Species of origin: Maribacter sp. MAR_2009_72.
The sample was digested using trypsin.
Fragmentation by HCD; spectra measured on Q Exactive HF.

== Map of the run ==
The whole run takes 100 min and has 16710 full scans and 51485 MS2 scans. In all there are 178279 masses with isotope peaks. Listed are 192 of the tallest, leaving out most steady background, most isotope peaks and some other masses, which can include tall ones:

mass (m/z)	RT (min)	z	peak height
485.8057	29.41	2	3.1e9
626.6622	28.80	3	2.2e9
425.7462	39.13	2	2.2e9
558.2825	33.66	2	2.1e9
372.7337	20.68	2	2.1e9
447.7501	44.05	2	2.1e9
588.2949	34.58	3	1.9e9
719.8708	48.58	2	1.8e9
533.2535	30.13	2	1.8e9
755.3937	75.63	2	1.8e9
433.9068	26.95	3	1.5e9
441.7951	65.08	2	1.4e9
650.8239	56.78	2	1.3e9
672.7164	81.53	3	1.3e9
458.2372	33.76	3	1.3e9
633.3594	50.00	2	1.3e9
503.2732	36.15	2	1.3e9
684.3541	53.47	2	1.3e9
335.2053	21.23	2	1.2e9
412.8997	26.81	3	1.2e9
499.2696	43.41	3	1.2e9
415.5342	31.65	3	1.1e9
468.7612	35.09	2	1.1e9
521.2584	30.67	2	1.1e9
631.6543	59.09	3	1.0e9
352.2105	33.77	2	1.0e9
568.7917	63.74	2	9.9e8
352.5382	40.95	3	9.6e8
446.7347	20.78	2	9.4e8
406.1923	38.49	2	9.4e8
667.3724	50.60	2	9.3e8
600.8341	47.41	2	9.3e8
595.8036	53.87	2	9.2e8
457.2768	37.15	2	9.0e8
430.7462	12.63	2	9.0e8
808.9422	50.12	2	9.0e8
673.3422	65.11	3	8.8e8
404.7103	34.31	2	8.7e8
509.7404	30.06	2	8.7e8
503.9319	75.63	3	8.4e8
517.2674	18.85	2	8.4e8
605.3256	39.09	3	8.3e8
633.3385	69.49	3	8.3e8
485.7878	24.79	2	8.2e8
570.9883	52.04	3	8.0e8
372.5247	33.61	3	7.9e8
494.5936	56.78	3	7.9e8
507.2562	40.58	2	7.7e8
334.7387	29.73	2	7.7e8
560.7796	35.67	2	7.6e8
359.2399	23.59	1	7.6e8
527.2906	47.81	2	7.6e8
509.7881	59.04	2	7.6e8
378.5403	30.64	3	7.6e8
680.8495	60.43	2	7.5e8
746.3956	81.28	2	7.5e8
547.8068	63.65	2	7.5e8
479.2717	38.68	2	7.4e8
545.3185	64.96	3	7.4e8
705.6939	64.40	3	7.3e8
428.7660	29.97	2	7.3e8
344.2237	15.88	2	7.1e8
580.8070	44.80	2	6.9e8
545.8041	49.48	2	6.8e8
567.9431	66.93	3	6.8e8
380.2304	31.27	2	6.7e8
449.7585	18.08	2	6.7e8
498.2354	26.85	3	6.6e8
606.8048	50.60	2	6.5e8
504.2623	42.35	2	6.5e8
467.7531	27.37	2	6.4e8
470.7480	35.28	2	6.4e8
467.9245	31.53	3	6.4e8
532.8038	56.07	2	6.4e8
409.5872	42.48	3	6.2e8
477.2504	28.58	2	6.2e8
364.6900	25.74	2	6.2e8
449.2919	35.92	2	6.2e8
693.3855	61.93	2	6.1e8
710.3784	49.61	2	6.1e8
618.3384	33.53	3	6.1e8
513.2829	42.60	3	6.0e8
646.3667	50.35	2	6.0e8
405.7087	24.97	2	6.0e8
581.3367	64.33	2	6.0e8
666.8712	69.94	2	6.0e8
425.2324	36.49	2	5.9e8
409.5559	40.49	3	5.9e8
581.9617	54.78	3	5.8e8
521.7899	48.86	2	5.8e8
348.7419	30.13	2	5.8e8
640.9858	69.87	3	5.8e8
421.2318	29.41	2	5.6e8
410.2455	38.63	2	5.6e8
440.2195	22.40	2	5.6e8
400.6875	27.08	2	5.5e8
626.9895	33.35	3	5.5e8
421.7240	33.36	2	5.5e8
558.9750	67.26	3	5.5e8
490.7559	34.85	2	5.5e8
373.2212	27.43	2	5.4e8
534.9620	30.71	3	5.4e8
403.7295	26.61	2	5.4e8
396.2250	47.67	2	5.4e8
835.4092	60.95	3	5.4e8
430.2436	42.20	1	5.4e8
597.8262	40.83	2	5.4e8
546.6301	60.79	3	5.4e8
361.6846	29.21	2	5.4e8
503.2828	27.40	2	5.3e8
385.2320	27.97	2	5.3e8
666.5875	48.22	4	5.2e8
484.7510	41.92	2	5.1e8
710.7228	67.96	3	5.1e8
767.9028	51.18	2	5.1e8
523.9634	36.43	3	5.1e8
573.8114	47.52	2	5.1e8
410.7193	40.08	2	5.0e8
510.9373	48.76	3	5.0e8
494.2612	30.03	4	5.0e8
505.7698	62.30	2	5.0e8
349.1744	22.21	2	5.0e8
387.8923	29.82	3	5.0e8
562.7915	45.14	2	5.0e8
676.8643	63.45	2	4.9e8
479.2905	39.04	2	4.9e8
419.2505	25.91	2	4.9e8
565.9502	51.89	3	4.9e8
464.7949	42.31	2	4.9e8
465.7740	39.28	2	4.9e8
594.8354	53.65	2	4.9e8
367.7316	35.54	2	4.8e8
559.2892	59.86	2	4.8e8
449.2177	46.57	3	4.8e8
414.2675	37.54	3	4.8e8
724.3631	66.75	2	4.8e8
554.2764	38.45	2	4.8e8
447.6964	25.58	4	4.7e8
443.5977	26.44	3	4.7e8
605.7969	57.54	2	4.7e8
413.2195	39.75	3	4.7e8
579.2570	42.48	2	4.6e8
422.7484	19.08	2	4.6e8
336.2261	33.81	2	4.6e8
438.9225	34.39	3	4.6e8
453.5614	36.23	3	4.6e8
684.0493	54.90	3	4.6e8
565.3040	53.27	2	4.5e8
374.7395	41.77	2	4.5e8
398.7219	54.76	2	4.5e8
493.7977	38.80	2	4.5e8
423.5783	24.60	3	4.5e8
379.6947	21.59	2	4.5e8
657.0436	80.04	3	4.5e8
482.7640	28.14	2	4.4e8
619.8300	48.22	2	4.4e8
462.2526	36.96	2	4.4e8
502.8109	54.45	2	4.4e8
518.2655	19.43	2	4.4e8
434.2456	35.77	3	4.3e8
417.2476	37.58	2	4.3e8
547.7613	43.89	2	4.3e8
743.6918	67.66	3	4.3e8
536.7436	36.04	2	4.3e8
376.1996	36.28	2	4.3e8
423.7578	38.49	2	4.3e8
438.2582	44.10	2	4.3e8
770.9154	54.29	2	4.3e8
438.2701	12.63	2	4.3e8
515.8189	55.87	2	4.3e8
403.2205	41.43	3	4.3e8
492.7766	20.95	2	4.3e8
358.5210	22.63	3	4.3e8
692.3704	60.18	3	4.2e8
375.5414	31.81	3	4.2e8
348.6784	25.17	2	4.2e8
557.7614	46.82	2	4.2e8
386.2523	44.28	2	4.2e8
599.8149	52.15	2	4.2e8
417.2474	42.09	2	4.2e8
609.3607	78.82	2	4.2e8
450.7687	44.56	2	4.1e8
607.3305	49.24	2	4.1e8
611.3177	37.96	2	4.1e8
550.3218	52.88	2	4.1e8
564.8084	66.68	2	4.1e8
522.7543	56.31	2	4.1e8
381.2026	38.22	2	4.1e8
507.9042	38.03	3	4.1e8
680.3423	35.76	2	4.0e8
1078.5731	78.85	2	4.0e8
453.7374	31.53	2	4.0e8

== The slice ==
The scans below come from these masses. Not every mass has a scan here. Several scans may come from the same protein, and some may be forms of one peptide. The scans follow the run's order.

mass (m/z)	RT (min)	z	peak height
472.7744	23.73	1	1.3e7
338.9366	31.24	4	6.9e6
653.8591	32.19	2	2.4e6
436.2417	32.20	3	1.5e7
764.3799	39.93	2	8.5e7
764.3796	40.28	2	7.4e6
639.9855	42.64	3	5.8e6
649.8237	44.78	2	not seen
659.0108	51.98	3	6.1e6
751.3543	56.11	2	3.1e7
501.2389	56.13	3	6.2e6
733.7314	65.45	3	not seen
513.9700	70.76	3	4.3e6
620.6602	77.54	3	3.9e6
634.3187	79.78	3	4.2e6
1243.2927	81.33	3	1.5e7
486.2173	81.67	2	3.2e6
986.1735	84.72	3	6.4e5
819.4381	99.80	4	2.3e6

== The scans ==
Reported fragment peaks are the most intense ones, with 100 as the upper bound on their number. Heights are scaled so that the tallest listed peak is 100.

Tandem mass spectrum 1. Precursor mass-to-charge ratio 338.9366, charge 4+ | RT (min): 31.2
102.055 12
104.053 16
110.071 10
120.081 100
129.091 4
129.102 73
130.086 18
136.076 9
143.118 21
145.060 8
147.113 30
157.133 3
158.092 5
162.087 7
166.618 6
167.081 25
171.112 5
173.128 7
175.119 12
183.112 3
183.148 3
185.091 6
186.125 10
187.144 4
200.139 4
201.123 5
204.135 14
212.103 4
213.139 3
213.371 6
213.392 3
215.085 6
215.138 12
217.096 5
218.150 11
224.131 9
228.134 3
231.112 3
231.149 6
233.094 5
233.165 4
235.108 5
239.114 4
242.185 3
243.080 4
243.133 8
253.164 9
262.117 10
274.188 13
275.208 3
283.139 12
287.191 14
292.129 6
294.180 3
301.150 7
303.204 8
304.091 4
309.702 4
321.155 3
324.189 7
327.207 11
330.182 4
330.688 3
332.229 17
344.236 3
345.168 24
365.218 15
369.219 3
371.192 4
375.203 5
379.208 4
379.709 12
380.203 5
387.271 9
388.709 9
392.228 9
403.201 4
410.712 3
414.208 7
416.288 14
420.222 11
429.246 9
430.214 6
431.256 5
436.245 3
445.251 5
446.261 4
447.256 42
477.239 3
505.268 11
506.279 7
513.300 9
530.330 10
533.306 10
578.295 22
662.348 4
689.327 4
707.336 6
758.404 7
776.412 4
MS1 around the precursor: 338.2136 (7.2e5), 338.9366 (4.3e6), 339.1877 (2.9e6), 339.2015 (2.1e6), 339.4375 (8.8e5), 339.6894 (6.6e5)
Best match: LKSGFLEMN(deam)GKK (high, 99%)
Explained peaks: 147.113 [y1], 275.208 [y2], 332.229 [y3], 166.618 [y3^2], 447.256 [y4], 224.131 [y4^2], 578.295 [y5], 707.336 [y6], 410.712 [y7^2], 371.192 [y10^3], 242.185 [b2], 533.306 [b5], 129.102 [y1-H2O], 130.086 [y1-NH3], 429.246 [y4-H2O], 689.327 [y6-H2O], 345.168 [y6-H2O^2], 758.404 [b7-NH3], 379.709 [b7-NH3^2], 292.129 [internal SGF], 301.150 [internal N(deam)GK], 420.222 [internal KSGF], 102.055 [imm. E], 104.053 [imm. M], 120.081 [imm. F]

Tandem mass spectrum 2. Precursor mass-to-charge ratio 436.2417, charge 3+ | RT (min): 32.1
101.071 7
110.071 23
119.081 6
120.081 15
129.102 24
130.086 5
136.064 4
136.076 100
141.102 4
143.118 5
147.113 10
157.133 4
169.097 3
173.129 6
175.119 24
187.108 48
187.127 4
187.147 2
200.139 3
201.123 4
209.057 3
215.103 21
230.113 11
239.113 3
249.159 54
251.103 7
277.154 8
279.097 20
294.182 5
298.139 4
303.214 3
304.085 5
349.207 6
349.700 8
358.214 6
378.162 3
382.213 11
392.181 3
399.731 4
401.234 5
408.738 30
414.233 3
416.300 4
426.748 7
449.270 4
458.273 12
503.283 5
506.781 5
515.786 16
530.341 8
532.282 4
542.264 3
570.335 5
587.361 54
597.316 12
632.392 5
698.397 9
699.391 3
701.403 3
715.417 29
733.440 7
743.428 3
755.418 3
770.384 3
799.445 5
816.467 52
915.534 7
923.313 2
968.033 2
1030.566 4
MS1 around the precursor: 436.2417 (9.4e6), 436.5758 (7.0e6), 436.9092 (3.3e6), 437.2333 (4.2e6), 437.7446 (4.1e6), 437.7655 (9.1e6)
Best match: LYDVTQGNLKR (high, 99%)
Explained peaks: 175.119 [y1], 303.214 [y2], 416.300 [y3], 530.341 [y4], 587.361 [y5], 294.182 [y5^2], 715.417 [y6], 358.214 [y6^2], 816.467 [y7], 408.738 [y7^2], 915.534 [y8], 458.273 [y8^2], 1030.566 [y9], 515.786 [y9^2], 597.316 [y10^2], 277.154 [b2], 392.181 [b3], 200.139 [y3-NH3^2], 570.335 [y5-NH3], 698.397 [y6-NH3], 349.700 [y6-NH3^2], 799.445 [y7-NH3], 399.731 [y7-H2O^2], 449.270 [y8-H2O^2], 506.781 [y9-H2O^2], 249.159 [a2], 173.129 [internal VT-CO], 187.108 [internal DV-CO], 201.123 [internal VT], 215.103 [internal DV], 230.113 [internal TQ], 251.103 [internal YD-CO], 279.097 [internal YD], 378.162 [internal YDV], 101.071 [imm. Q], 136.076 [imm. Y]

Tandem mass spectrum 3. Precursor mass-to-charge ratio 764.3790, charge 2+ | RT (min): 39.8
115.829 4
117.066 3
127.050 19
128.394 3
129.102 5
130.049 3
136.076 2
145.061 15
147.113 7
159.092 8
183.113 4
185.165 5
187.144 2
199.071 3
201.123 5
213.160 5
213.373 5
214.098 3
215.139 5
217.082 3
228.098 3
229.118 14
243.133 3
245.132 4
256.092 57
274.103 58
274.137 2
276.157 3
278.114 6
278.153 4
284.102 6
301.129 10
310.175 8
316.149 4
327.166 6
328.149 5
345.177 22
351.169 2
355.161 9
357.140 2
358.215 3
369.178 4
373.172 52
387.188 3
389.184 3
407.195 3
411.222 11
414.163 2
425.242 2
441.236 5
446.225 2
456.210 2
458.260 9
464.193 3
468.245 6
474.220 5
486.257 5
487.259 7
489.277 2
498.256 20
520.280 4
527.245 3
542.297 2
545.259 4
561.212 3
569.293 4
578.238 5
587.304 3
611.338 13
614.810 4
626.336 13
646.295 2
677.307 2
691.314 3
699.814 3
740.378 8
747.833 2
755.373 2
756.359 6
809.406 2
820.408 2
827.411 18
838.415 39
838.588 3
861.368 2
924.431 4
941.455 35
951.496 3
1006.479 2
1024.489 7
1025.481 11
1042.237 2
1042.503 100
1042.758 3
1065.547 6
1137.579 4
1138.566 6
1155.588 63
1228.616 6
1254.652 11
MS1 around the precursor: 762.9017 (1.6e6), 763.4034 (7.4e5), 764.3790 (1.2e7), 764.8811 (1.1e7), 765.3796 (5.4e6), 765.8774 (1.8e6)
Best match: GSEVITNSELSTYK (high, 99%)
Explained peaks: 147.113 [y1], 310.175 [y2], 411.222 [y3], 498.256 [y4], 611.338 [y5], 740.378 [y6], 827.411 [y7], 941.455 [y8], 1042.503 [y9], 1155.588 [y10], 1254.652 [y11], 145.061 [b2], 274.103 [b3], 373.172 [b4], 486.257 [b5], 587.304 [b6], 129.102 [y1-H2O], 809.406 [y7-H2O], 924.431 [y8-NH3], 1024.489 [y9-H2O], 1025.481 [y9-NH3], 1137.579 [y10-H2O], 1138.566 [y10-NH3], 127.050 [b2-H2O], 256.092 [b3-H2O], 355.161 [b4-H2O], 468.245 [b5-H2O], 569.293 [b6-H2O], 117.066 [a2], 345.177 [a4], 458.260 [a5], 755.373 [prec-H2O^2], 183.113 [internal LS-H2O], 185.165 [internal VI-CO], 187.144 [internal IT-CO], 199.071 [internal SE-H2O], 201.123 [internal LS], 213.160 [internal VI], 215.139 [internal IT], 217.082 [internal SE], 229.118 [internal EV], 243.133 [internal EL], 316.149 [internal SEV], 136.076 [imm. Y]
Probable second peptide in the scan: WNYNIPDHTVNR (2+, m/z 764.87): 301.129 [b2], 464.193 [b3], 489.277 [y4], 578.238 [b4], 626.336 [y5], 691.314 [b5], 838.415 [y7], 951.496 [y8], 1065.547 [y9]

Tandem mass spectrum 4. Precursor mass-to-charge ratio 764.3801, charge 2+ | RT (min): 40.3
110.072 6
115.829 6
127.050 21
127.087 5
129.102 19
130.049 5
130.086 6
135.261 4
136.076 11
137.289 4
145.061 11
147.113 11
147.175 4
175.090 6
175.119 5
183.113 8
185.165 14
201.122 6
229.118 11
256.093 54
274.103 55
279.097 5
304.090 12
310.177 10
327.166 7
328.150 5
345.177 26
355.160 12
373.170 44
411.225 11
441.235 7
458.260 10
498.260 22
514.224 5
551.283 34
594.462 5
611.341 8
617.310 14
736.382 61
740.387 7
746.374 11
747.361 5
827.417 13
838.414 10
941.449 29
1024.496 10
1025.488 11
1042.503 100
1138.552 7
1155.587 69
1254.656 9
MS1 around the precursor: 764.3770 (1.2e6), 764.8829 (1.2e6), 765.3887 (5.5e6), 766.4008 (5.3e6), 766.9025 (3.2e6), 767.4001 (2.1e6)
Same precursor as scan 3. The peaks in common include that scan's y4, y5, y6, y7, y8, y9, y10 and y11.
Best match: GSEVITNSELSTYK (high, 99%)
Explained peaks: 147.113 [y1], 310.177 [y2], 411.225 [y3], 498.260 [y4], 611.341 [y5], 740.387 [y6], 827.417 [y7], 941.449 [y8], 1042.503 [y9], 1155.587 [y10], 1254.656 [y11], 145.061 [b2], 274.103 [b3], 373.170 [b4], 129.102 [y1-H2O], 130.086 [y1-NH3], 1024.496 [y9-H2O], 1025.488 [y9-NH3], 1138.552 [y10-NH3], 127.050 [b2-H2O], 256.093 [b3-H2O], 355.160 [b4-H2O], 345.177 [a4], 183.113 [internal LS-H2O], 201.122 [internal LS], 229.118 [internal EV], 136.076 [imm. Y]

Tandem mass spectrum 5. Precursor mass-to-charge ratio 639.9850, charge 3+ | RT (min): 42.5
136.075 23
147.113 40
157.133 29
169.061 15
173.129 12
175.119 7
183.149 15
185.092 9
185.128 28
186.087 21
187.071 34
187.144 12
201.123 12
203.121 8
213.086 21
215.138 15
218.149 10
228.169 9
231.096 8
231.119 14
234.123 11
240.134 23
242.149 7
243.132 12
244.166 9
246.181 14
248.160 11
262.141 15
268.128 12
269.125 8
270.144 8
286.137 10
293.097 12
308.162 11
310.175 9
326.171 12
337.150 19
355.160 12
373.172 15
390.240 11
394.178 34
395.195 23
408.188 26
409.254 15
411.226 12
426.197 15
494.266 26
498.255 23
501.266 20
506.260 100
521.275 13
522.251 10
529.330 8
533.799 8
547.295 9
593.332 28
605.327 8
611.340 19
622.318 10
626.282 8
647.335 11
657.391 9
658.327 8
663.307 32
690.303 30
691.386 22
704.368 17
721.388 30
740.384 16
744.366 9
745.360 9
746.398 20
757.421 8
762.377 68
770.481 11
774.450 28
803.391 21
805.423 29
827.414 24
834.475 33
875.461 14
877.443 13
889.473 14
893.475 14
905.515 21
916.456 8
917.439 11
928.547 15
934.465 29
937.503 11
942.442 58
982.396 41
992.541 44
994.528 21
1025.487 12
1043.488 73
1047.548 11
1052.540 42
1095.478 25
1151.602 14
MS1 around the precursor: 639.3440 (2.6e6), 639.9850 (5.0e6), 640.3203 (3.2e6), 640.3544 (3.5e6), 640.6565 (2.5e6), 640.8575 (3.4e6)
Against scan 4, this peptide measures about 390.19 Da heavier. Recurring here: that scan's y1, y2, y3, y4, y5, y6 and y7.
Best match: NFKGSEVITN(deam)SELSTYK (high, 99%)
Explained peaks: 147.113 [y1], 310.175 [y2], 411.226 [y3], 498.255 [y4], 611.340 [y5], 740.384 [y6], 827.414 [y7], 942.442 [y8], 1043.488 [y9], 522.251 [y9^2], 663.307 [b6], 762.377 [b7], 875.461 [b8], 593.332 [y5-H2O], 744.366 [b7-H2O], 234.123 [a2], 373.172 [internal GSEV], 136.075 [imm. Y]

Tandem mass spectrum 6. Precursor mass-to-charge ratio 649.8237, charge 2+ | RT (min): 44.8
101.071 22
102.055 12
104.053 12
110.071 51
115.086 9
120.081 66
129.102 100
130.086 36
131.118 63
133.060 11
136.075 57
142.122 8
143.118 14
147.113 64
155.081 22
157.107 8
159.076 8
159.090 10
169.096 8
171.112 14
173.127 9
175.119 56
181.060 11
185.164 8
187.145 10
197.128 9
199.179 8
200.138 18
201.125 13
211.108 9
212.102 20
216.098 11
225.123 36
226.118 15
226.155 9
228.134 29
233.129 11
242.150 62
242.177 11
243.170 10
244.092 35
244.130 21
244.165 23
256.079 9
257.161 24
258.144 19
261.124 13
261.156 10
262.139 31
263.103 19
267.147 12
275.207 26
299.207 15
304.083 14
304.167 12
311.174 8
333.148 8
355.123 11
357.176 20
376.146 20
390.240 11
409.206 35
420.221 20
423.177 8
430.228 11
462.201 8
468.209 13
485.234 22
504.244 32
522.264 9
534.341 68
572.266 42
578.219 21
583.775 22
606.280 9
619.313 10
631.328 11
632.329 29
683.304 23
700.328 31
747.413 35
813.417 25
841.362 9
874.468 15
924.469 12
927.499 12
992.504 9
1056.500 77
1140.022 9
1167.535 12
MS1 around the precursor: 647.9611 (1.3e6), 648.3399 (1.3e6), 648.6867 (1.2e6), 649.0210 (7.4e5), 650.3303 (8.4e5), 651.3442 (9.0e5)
Best match: LQDQIQYFDK picked at isotope +1 (high, 99%)
Explained peaks: 147.113 [y1], 262.139 [y2], 409.206 [y3], 572.266 [y4], 700.328 [y5], 813.417 [y6], 1056.500 [y8], 242.150 [b2], 357.176 [b3], 485.234 [b4], 129.102 [y1-H2O], 130.086 [y1-NH3], 244.130 [y2-H2O], 683.304 [y5-NH3], 1167.535 [y9-NH3], 583.775 [y9-H2O^2], 225.123 [b2-NH3], 468.209 [b4-NH3], 101.071 [imm. Q], 120.081 [imm. F], 136.075 [imm. Y]

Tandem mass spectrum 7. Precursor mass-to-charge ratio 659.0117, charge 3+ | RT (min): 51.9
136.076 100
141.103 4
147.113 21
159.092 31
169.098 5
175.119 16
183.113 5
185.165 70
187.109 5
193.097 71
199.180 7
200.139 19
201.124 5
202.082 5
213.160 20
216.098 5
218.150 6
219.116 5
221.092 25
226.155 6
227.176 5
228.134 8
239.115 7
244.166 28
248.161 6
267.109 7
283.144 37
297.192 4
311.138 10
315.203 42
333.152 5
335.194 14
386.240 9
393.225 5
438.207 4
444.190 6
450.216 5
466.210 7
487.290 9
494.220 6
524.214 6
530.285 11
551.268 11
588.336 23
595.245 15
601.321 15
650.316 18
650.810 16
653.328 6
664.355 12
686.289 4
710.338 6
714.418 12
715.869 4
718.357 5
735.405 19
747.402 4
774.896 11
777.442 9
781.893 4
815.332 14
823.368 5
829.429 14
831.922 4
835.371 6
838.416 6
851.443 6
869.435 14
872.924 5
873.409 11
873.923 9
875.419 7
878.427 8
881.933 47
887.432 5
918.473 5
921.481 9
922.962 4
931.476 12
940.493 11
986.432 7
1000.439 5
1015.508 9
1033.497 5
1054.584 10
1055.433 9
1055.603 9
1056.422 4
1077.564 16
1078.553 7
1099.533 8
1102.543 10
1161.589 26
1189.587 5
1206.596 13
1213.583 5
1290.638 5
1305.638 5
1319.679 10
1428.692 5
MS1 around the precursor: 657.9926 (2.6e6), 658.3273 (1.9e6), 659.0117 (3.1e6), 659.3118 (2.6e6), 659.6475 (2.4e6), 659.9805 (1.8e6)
Best match: IVSNNQLEHYLLTDSTK (high, 99%)
Explained peaks: 147.113 [y1], 248.161 [y2], 335.194 [y3], 450.216 [y4], 551.268 [y5], 664.355 [y6], 777.442 [y7], 940.493 [y8], 1077.564 [y9], 1206.596 [y10], 1319.679 [y11], 838.416 [y14^2], 881.933 [y15^2], 931.476 [y16^2], 213.160 [b2], 159.092 [y3-H2O^2], 530.285 [y9-H2O^2], 1189.587 [y10-NH3], 715.869 [y12-NH3^2], 829.429 [y14-H2O^2], 872.924 [y15-H2O^2], 873.409 [y15-NH3^2], 922.962 [y16-NH3^2], 185.165 [a2], 653.328 [prec-NH3^3], 136.076 [imm. Y]

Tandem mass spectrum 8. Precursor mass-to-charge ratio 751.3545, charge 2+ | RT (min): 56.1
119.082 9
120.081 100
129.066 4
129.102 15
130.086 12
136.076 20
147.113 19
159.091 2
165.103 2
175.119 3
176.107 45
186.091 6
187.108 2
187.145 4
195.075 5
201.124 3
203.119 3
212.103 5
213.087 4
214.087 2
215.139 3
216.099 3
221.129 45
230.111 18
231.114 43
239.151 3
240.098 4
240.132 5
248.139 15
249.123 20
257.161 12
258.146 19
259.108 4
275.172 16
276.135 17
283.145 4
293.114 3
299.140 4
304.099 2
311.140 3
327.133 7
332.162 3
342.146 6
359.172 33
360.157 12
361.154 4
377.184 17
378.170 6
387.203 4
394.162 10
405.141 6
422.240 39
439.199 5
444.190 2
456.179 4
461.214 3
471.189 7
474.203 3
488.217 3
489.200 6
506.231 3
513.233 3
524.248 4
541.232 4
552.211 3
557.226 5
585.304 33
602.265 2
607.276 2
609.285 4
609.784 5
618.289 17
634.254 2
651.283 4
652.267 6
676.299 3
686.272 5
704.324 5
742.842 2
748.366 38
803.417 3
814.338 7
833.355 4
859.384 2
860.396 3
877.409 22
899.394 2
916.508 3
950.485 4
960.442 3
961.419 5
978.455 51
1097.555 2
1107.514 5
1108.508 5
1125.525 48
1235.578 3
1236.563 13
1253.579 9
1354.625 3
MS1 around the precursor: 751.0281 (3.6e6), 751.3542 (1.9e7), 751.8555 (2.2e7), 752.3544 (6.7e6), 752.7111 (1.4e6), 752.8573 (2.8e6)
Best match: FTQFTEYYFQK (high, 99%)
Explained peaks: 147.113 [y1], 275.172 [y2], 422.240 [y3], 585.304 [y4], 748.366 [y5], 877.409 [y6], 978.455 [y7], 1125.525 [y8], 1253.579 [y9], 1354.625 [y10], 249.123 [b2], 377.184 [b3], 524.248 [b4], 129.102 [y1-H2O], 130.086 [y1-NH3], 257.161 [y2-H2O], 258.146 [y2-NH3], 960.442 [y7-H2O], 961.419 [y7-NH3], 1107.514 [y8-H2O], 1108.508 [y8-NH3], 1235.578 [y9-H2O], 1236.563 [y9-NH3], 618.289 [y9-H2O^2], 231.114 [b2-H2O], 359.172 [b3-H2O], 360.157 [b3-NH3], 899.394 [b7-H2O], 221.129 [a2], 742.842 [prec-NH3^2], 248.139 [internal QF-CO], 276.135 [internal QF], 283.145 [internal YF-CO], 293.114 [internal EY], 299.140 [internal YY-CO], 311.140 [internal YF], 327.133 [internal YY], 394.162 [internal TEY], 439.199 [internal YFQ], 456.179 [internal EYY], 474.203 [internal YYF], 541.232 [internal FTEY], 557.226 [internal TEYY], 602.265 [internal YYFQ], 120.081 [imm. F], 136.076 [imm. Y]

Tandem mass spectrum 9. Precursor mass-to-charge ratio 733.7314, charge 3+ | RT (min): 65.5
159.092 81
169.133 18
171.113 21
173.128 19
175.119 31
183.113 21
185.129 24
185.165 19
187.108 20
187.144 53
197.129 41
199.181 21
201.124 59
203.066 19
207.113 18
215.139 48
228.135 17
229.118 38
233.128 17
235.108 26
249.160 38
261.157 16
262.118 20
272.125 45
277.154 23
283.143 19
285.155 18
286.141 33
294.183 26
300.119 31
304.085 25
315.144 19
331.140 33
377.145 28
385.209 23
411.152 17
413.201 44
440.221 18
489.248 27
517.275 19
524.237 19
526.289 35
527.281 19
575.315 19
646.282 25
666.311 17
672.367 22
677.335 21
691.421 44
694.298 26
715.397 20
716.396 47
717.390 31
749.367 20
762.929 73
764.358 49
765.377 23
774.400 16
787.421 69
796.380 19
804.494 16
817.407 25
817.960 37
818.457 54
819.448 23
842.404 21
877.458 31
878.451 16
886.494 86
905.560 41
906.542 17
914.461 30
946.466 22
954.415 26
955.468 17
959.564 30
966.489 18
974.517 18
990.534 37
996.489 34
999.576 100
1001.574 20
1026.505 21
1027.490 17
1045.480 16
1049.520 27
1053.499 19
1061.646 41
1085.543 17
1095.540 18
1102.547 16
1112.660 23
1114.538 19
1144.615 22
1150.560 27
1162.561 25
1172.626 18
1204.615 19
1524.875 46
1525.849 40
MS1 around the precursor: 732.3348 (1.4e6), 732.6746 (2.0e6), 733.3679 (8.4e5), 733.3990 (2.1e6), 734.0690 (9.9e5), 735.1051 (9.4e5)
Best match: LTSGWQPSDLIIVAARPGMGK picked at isotope +2 (fairly high, 85%); else another sequence or form (very low, 15%)
Explained peaks: 489.248 [y5], 716.396 [y7], 787.421 [y8], 886.494 [y9], 999.576 [y10], 1112.660 [y11], 1524.875 [y15], 762.929 [y15^2], 215.139 [b2], 1085.543 [b10], 187.108 [y2-NH3], 817.960 [y16-H2O^2], 818.457 [y16-NH3^2], 197.129 [b2-H2O], 954.415 [b9-H2O], 187.144 [a2], 300.119 [internal PSD], 331.140 [internal SGW], 413.201 [internal PSDL], 526.289 [internal PSDLI], 159.092 [imm. W]

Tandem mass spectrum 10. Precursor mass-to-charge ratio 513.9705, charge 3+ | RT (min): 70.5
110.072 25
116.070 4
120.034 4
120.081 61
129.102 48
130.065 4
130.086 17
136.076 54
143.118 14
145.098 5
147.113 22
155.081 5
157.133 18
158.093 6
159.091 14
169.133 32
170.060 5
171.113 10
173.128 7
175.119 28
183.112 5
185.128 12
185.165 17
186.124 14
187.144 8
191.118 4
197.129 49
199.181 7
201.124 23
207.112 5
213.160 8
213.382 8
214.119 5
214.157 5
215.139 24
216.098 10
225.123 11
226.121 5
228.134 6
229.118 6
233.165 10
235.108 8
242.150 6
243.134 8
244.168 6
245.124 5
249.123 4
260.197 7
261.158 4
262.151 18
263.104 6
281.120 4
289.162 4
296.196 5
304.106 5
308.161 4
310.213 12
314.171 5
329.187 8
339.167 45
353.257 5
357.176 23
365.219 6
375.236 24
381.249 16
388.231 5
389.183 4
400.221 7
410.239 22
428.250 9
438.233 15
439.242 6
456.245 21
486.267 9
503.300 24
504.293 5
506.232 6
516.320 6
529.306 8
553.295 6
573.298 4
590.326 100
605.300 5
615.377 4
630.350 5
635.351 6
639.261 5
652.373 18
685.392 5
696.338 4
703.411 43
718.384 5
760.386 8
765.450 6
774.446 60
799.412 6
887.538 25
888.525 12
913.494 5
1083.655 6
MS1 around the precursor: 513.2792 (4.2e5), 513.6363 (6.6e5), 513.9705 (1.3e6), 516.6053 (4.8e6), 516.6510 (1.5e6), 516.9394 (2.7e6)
Best match: ELNVPVIALSQLSR picked at isotope +1 (high, 99%)
Explained peaks: 175.119 [y1], 262.151 [y2], 375.236 [y3], 503.300 [y4], 590.326 [y5], 703.411 [y6], 774.446 [y7], 887.538 [y8], 1083.655 [y10], 243.134 [b2], 357.176 [b3], 456.245 [b4], 553.295 [b5], 652.373 [b6], 765.450 [b7], 158.093 [y1-NH3], 245.124 [y2-NH3], 486.267 [y4-NH3], 573.298 [y5-NH3], 685.392 [y6-H2O], 225.123 [b2-H2O], 339.167 [b3-H2O], 438.233 [b4-H2O], 215.139 [a2], 428.250 [a4], 157.133 [internal IA-CO], 169.133 [internal VP-CO], 173.128 [internal LS-CO], 183.112 [internal LS-H2O], 185.128 [internal IA], 185.165 [internal VI-CO], 186.124 [internal NV-CO], 197.129 [internal VP], 201.124 [internal LS], 213.160 [internal VI], 214.119 [internal NV], 216.098 [internal SQ], 228.134 [internal LN], 242.150 [internal QL], 296.196 [internal VPV], 310.213 [internal PVI], 381.249 [internal PVIA], 400.221 [internal ALSQ], 410.239 [internal NVPV]

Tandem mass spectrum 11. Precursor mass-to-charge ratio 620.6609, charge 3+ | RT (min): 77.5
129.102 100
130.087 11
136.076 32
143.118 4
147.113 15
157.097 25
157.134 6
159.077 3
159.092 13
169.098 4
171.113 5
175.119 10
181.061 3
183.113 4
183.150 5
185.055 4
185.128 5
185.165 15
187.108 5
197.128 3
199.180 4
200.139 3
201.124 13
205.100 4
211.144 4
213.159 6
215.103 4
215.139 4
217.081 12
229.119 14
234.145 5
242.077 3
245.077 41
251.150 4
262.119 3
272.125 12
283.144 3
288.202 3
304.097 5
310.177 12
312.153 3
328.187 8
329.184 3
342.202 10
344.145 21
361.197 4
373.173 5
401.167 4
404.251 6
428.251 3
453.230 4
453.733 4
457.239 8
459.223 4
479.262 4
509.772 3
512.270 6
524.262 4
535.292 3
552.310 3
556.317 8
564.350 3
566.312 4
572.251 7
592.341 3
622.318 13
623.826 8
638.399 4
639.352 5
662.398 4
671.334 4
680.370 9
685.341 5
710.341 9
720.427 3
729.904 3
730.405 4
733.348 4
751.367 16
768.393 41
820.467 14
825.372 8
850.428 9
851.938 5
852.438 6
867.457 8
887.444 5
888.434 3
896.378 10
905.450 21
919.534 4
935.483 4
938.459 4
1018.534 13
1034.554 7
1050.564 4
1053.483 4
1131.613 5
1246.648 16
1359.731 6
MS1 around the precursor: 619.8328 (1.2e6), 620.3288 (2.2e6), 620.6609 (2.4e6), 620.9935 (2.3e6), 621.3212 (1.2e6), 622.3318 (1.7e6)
Best match: GVDEVIDILHPDVFYK picked at isotope +1 (high, 99%)
Explained peaks: 147.113 [y1], 310.177 [y2], 556.317 [y4], 671.334 [y5], 768.393 [y6], 905.450 [y7], 453.230 [y7^2], 1018.534 [y8], 509.772 [y8^2], 1131.613 [y9], 566.312 [y9^2], 1246.648 [y10], 623.826 [y10^2], 1359.731 [y11], 680.370 [y11^2], 729.904 [y12^2], 851.938 [y14^2], 157.097 [b2], 272.125 [b3], 401.167 [b4], 130.087 [y1-NH3], 751.367 [y6-NH3], 887.444 [y7-H2O], 710.341 [b7-H2O], 129.102 [a2], 373.173 [a4], 185.165 [internal VI-CO], 187.108 [internal VD-CO], 201.124 [internal EV-CO], 213.159 [internal VI], 215.103 [internal VD], 217.081 [internal DE-CO], 229.119 [internal EV], 245.077 [internal DE], 251.150 [internal LH], 312.153 [internal PDV], 328.187 [internal VID], 342.202 [internal EVI], 344.145 [internal VDE], 459.223 [internal PDVF], 479.262 [internal DILH], 136.076 [imm. Y], 453.733 [y7^2 13C], 730.405 [y12^2 13C], 852.438 [y14^2 13C]

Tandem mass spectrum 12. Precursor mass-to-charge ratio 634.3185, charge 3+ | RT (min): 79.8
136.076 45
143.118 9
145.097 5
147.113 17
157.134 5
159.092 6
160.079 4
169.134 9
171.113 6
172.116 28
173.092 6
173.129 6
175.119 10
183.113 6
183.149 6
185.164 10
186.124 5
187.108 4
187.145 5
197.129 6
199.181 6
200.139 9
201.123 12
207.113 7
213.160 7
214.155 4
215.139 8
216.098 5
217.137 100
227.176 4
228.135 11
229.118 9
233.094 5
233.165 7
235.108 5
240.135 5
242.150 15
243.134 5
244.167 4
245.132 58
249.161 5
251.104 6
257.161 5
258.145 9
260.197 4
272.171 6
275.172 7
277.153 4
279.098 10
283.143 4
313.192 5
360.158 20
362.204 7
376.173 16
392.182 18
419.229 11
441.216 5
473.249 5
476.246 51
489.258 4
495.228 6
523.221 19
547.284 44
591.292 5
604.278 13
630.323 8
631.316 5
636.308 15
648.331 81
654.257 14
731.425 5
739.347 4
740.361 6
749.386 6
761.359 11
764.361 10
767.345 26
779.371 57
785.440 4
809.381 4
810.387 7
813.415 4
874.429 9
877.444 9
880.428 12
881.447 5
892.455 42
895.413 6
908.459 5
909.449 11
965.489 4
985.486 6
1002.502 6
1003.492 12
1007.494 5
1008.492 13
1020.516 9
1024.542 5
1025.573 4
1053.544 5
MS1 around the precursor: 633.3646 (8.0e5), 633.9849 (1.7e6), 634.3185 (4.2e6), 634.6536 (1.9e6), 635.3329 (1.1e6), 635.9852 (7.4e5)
Best match: MIMIDYLQLMTAGGSQK picked at isotope +1 (high, 99%)
Explained peaks: 147.113 [y1], 275.172 [y2], 362.204 [y3], 419.229 [y4], 476.246 [y5], 547.284 [y6], 648.331 [y7], 779.371 [y8], 892.455 [y9], 1020.516 [y10], 245.132 [b2], 376.173 [b3], 489.258 [b4], 604.278 [b5], 767.345 [b6], 880.428 [b7], 1008.492 [b8], 257.161 [y2-H2O], 258.145 [y2-NH3], 173.092 [y3-NH3^2], 630.323 [y7-H2O], 761.359 [y8-H2O], 1002.502 [y10-H2O], 1003.492 [y10-NH3], 217.137 [a2], 739.347 [a6], 201.123 [internal ID-CO], 214.155 [internal LQ-CO], 216.098 [internal SQ], 229.118 [internal ID], 233.094 [internal MT], 242.150 [internal LQ], 249.161 [internal YL-CO], 251.104 [internal DY-CO], 277.153 [internal YL], 279.098 [internal DY], 360.158 [internal MID], 392.182 [internal IDY], 523.221 [internal MIDY], 136.076 [imm. Y]

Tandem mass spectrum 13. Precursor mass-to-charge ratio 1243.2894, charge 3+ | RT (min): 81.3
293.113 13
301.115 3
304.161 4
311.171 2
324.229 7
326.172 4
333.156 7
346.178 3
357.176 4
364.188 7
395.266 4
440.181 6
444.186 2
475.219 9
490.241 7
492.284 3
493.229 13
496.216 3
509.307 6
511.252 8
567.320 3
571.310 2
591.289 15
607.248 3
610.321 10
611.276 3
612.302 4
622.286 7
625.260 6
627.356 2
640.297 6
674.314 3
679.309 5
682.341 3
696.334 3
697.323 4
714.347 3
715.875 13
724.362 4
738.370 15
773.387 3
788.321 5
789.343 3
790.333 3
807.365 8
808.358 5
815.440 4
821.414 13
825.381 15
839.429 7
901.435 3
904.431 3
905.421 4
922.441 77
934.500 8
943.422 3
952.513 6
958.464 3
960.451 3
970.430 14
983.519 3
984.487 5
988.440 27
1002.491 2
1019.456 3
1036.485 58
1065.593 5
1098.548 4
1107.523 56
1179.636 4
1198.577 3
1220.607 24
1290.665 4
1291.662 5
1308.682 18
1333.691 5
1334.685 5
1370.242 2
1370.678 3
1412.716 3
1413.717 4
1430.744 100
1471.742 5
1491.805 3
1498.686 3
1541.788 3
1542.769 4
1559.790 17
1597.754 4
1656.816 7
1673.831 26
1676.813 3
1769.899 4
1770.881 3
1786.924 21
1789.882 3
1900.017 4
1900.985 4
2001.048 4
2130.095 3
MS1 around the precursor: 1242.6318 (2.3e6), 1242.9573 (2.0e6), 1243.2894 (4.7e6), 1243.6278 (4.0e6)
Best match: no confident match

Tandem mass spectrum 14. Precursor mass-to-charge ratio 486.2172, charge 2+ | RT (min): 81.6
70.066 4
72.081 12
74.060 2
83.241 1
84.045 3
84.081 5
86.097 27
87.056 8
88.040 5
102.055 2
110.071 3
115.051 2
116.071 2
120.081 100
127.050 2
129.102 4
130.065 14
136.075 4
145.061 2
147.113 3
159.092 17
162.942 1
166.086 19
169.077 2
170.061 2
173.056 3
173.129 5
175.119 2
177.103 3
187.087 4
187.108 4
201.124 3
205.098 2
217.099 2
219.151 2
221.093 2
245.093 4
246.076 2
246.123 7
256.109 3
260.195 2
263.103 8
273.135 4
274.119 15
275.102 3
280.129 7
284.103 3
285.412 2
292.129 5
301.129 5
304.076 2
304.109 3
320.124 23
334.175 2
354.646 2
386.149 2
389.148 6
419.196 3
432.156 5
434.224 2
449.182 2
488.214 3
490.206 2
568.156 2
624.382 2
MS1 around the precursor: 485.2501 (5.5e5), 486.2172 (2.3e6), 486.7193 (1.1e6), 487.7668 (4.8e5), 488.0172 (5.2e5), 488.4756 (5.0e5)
Best match: DGFVSWNF (medium, 65%); else another sequence or form (very low, 35%)
Explained peaks: 166.086 [y1], 280.129 [y2], 173.056 [b2], 320.124 [b3], 419.196 [b4], 263.103 [y2-NH3], 449.182 [y3-NH3], 488.214 [b5-H2O], 88.040 [a1], 145.061 [a2], 292.129 [a3], 177.103 [internal GF-CO], 187.108 [internal VS], 205.098 [internal GF], 246.123 [internal SW-CO], 256.109 [internal SW-H2O], 273.135 [internal WN-CO], 274.119 [internal SW], 301.129 [internal WN], 334.175 [internal FVS], 72.081 [imm. V], 87.056 [imm. N], 120.081 [imm. F], 159.092 [imm. W]

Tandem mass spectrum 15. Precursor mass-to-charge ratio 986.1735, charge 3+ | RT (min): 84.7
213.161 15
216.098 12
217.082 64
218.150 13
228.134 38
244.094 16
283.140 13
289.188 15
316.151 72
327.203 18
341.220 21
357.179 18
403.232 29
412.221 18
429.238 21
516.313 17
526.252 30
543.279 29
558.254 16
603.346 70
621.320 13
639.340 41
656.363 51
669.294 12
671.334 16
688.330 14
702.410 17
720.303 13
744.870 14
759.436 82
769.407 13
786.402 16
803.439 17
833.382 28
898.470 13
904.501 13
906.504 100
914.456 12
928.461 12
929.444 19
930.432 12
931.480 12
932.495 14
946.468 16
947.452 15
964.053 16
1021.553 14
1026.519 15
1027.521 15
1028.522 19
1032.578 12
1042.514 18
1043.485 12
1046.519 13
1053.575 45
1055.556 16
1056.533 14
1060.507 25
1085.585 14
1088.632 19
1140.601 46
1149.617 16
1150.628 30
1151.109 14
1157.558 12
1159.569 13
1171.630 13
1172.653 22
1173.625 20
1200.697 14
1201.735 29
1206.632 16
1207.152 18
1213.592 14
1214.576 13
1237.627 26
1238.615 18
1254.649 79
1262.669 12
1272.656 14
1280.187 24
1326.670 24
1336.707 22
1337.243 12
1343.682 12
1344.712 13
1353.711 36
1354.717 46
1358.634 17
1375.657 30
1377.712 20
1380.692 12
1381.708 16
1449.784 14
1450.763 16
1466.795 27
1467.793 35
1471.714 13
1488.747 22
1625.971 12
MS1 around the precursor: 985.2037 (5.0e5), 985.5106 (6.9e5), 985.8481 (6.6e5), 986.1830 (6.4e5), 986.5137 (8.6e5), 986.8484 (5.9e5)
Best match: no reliable match
Some peaks fit a peptide that may have been co-isolated: SEVLNLFQDSQNILVNSFFGVSLNAAK (3+, m/z 985.51): 217.082 [b2], 218.150 [y2], 289.188 [y3], 316.151 [b3], 403.232 [y4], 516.313 [y5], 543.279 [b5], 603.346 [y6], 656.363 [b6], 702.410 [y7], 759.436 [y8], 906.504 [y9], 1046.519 [b9], 1053.575 [y10], 1140.601 [y11], 1254.649 [y12], 1353.711 [y13], 1375.657 [b12], 1466.795 [y14]

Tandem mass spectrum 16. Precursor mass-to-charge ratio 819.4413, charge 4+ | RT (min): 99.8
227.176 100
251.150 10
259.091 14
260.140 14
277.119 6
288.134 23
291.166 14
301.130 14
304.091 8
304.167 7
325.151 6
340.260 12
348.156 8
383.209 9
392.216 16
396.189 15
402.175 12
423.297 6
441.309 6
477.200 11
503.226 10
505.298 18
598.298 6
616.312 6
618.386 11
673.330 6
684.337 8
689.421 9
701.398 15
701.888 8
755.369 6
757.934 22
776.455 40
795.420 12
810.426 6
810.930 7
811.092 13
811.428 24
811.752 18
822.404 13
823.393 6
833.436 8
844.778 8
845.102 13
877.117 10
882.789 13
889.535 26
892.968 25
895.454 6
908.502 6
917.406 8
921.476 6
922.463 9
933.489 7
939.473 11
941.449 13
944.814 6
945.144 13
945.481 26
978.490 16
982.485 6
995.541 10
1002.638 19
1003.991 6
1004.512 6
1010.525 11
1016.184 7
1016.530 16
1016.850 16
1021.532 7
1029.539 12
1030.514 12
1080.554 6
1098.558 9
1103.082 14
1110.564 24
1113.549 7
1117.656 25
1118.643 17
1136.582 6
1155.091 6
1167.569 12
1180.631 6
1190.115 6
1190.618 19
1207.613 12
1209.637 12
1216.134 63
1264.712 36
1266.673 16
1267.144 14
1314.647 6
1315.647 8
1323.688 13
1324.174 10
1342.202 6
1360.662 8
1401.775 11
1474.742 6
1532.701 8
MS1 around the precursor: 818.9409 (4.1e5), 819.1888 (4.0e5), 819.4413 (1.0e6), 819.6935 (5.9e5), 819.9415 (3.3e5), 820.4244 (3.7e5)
Best match: ILLTWNTPEFGNKEDIHFDLISAILTSGK picked at isotope +2 (fairly high, 90%); else ILLTWN(deam)TPEFGNKEDIHFDLISAILTSGK picked at isotope +1 (very low, 5%)
A deamidated peptide is hard to tell from a heavier isotope of the unmodified one.
Explained peaks (top candidate): 291.166 [y3], 392.216 [y4], 505.298 [y5], 618.386 [y6], 689.421 [y7], 776.455 [y8], 889.535 [y9], 1002.638 [y10], 1117.656 [y11], 1264.712 [y12], 1401.775 [y13], 701.398 [y13^2], 757.934 [y14^2], 1029.539 [y19^2], 1103.082 [y20^2], 1216.134 [y22^2], 811.092 [y22^3], 1266.673 [y23^2], 844.778 [y23^3], 1323.688 [y24^2], 882.789 [y24^3], 944.814 [y25^3], 978.490 [y26^3], 1016.184 [y27^3], 227.176 [b2], 340.260 [b3], 441.309 [b4], 1207.613 [y22-NH3^2], 423.297 [b4-H2O], 251.150 [internal IH], 260.140 [internal TW-CO], 277.119 [internal EF], 288.134 [internal TW], 301.130 [internal WN], 402.175 [internal TWN], 503.226 [internal TWNT], 673.330 [internal PEFGNK], 811.428 [y22^3 13C], 945.144 [y25^3 13C], 945.481 [y25^3 13C2]

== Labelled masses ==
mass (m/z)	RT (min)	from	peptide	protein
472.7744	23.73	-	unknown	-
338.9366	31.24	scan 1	LKSGFLEMN(deam)GKK	-
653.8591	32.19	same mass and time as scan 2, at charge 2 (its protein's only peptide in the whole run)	LYDVTQGNLKR	Replicative DNA helicase (A0A1H4PWJ7) (rests on one peptide)
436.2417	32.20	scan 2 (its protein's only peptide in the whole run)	LYDVTQGNLKR	Replicative DNA helicase (A0A1H4PWJ7) (rests on one peptide)
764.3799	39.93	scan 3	GSEVITNSELSTYK	rplD
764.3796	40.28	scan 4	GSEVITNSELSTYK	rplD
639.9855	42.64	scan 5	NFKGSEVITN(deam)SELSTYK	rplD
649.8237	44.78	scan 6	LQDQIQYFDK picked at isotope +1	-
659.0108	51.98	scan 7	IVSNNQLEHYLLTDSTK	-
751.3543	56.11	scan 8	FTQFTEYYFQK	-
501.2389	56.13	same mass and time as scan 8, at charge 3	FTQFTEYYFQK	-
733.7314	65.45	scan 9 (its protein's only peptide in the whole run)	LTSGWQPSDLIIVAARPGMGK picked at isotope +2	Replicative DNA helicase (A0A1H4PWJ7) (rests on one peptide)
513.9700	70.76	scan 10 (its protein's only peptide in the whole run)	ELNVPVIALSQLSR picked at isotope +1	Replicative DNA helicase (A0A1H4PWJ7) (rests on one peptide)
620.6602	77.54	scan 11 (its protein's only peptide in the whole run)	GVDEVIDILHPDVFYK picked at isotope +1	Replicative DNA helicase (A0A1H4PWJ7) (rests on one peptide)
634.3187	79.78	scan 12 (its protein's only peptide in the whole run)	MIMIDYLQLMTAGGSQK picked at isotope +1	Replicative DNA helicase (A0A1H4PWJ7) (rests on one peptide)
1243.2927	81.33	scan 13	unknown	-
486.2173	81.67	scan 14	DGFVSWNF (uncertain)	-
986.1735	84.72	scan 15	unknown	-
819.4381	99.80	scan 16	ILLTWNTPEFGNKEDIHFDLISAILTSGK picked at isotope +2	-

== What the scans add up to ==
- Scans 2, 9, 10, 11 and 12: 5 peptides of Replicative DNA helicase (SAMN05192540_2399, A0A1H4PWJ7, Maribacter dokdonensis). These scans cover residues 46-61, 163-173, 211-231, 331-347 and 368-381 of its 516 residues.
- Scans 3, 4 and 5: 2 peptides of Large ribosomal subunit protein uL4 (rplD, A0A1H4N940, Maribacter dokdonensis). These scans cover residues 170-186 of its 210 residues.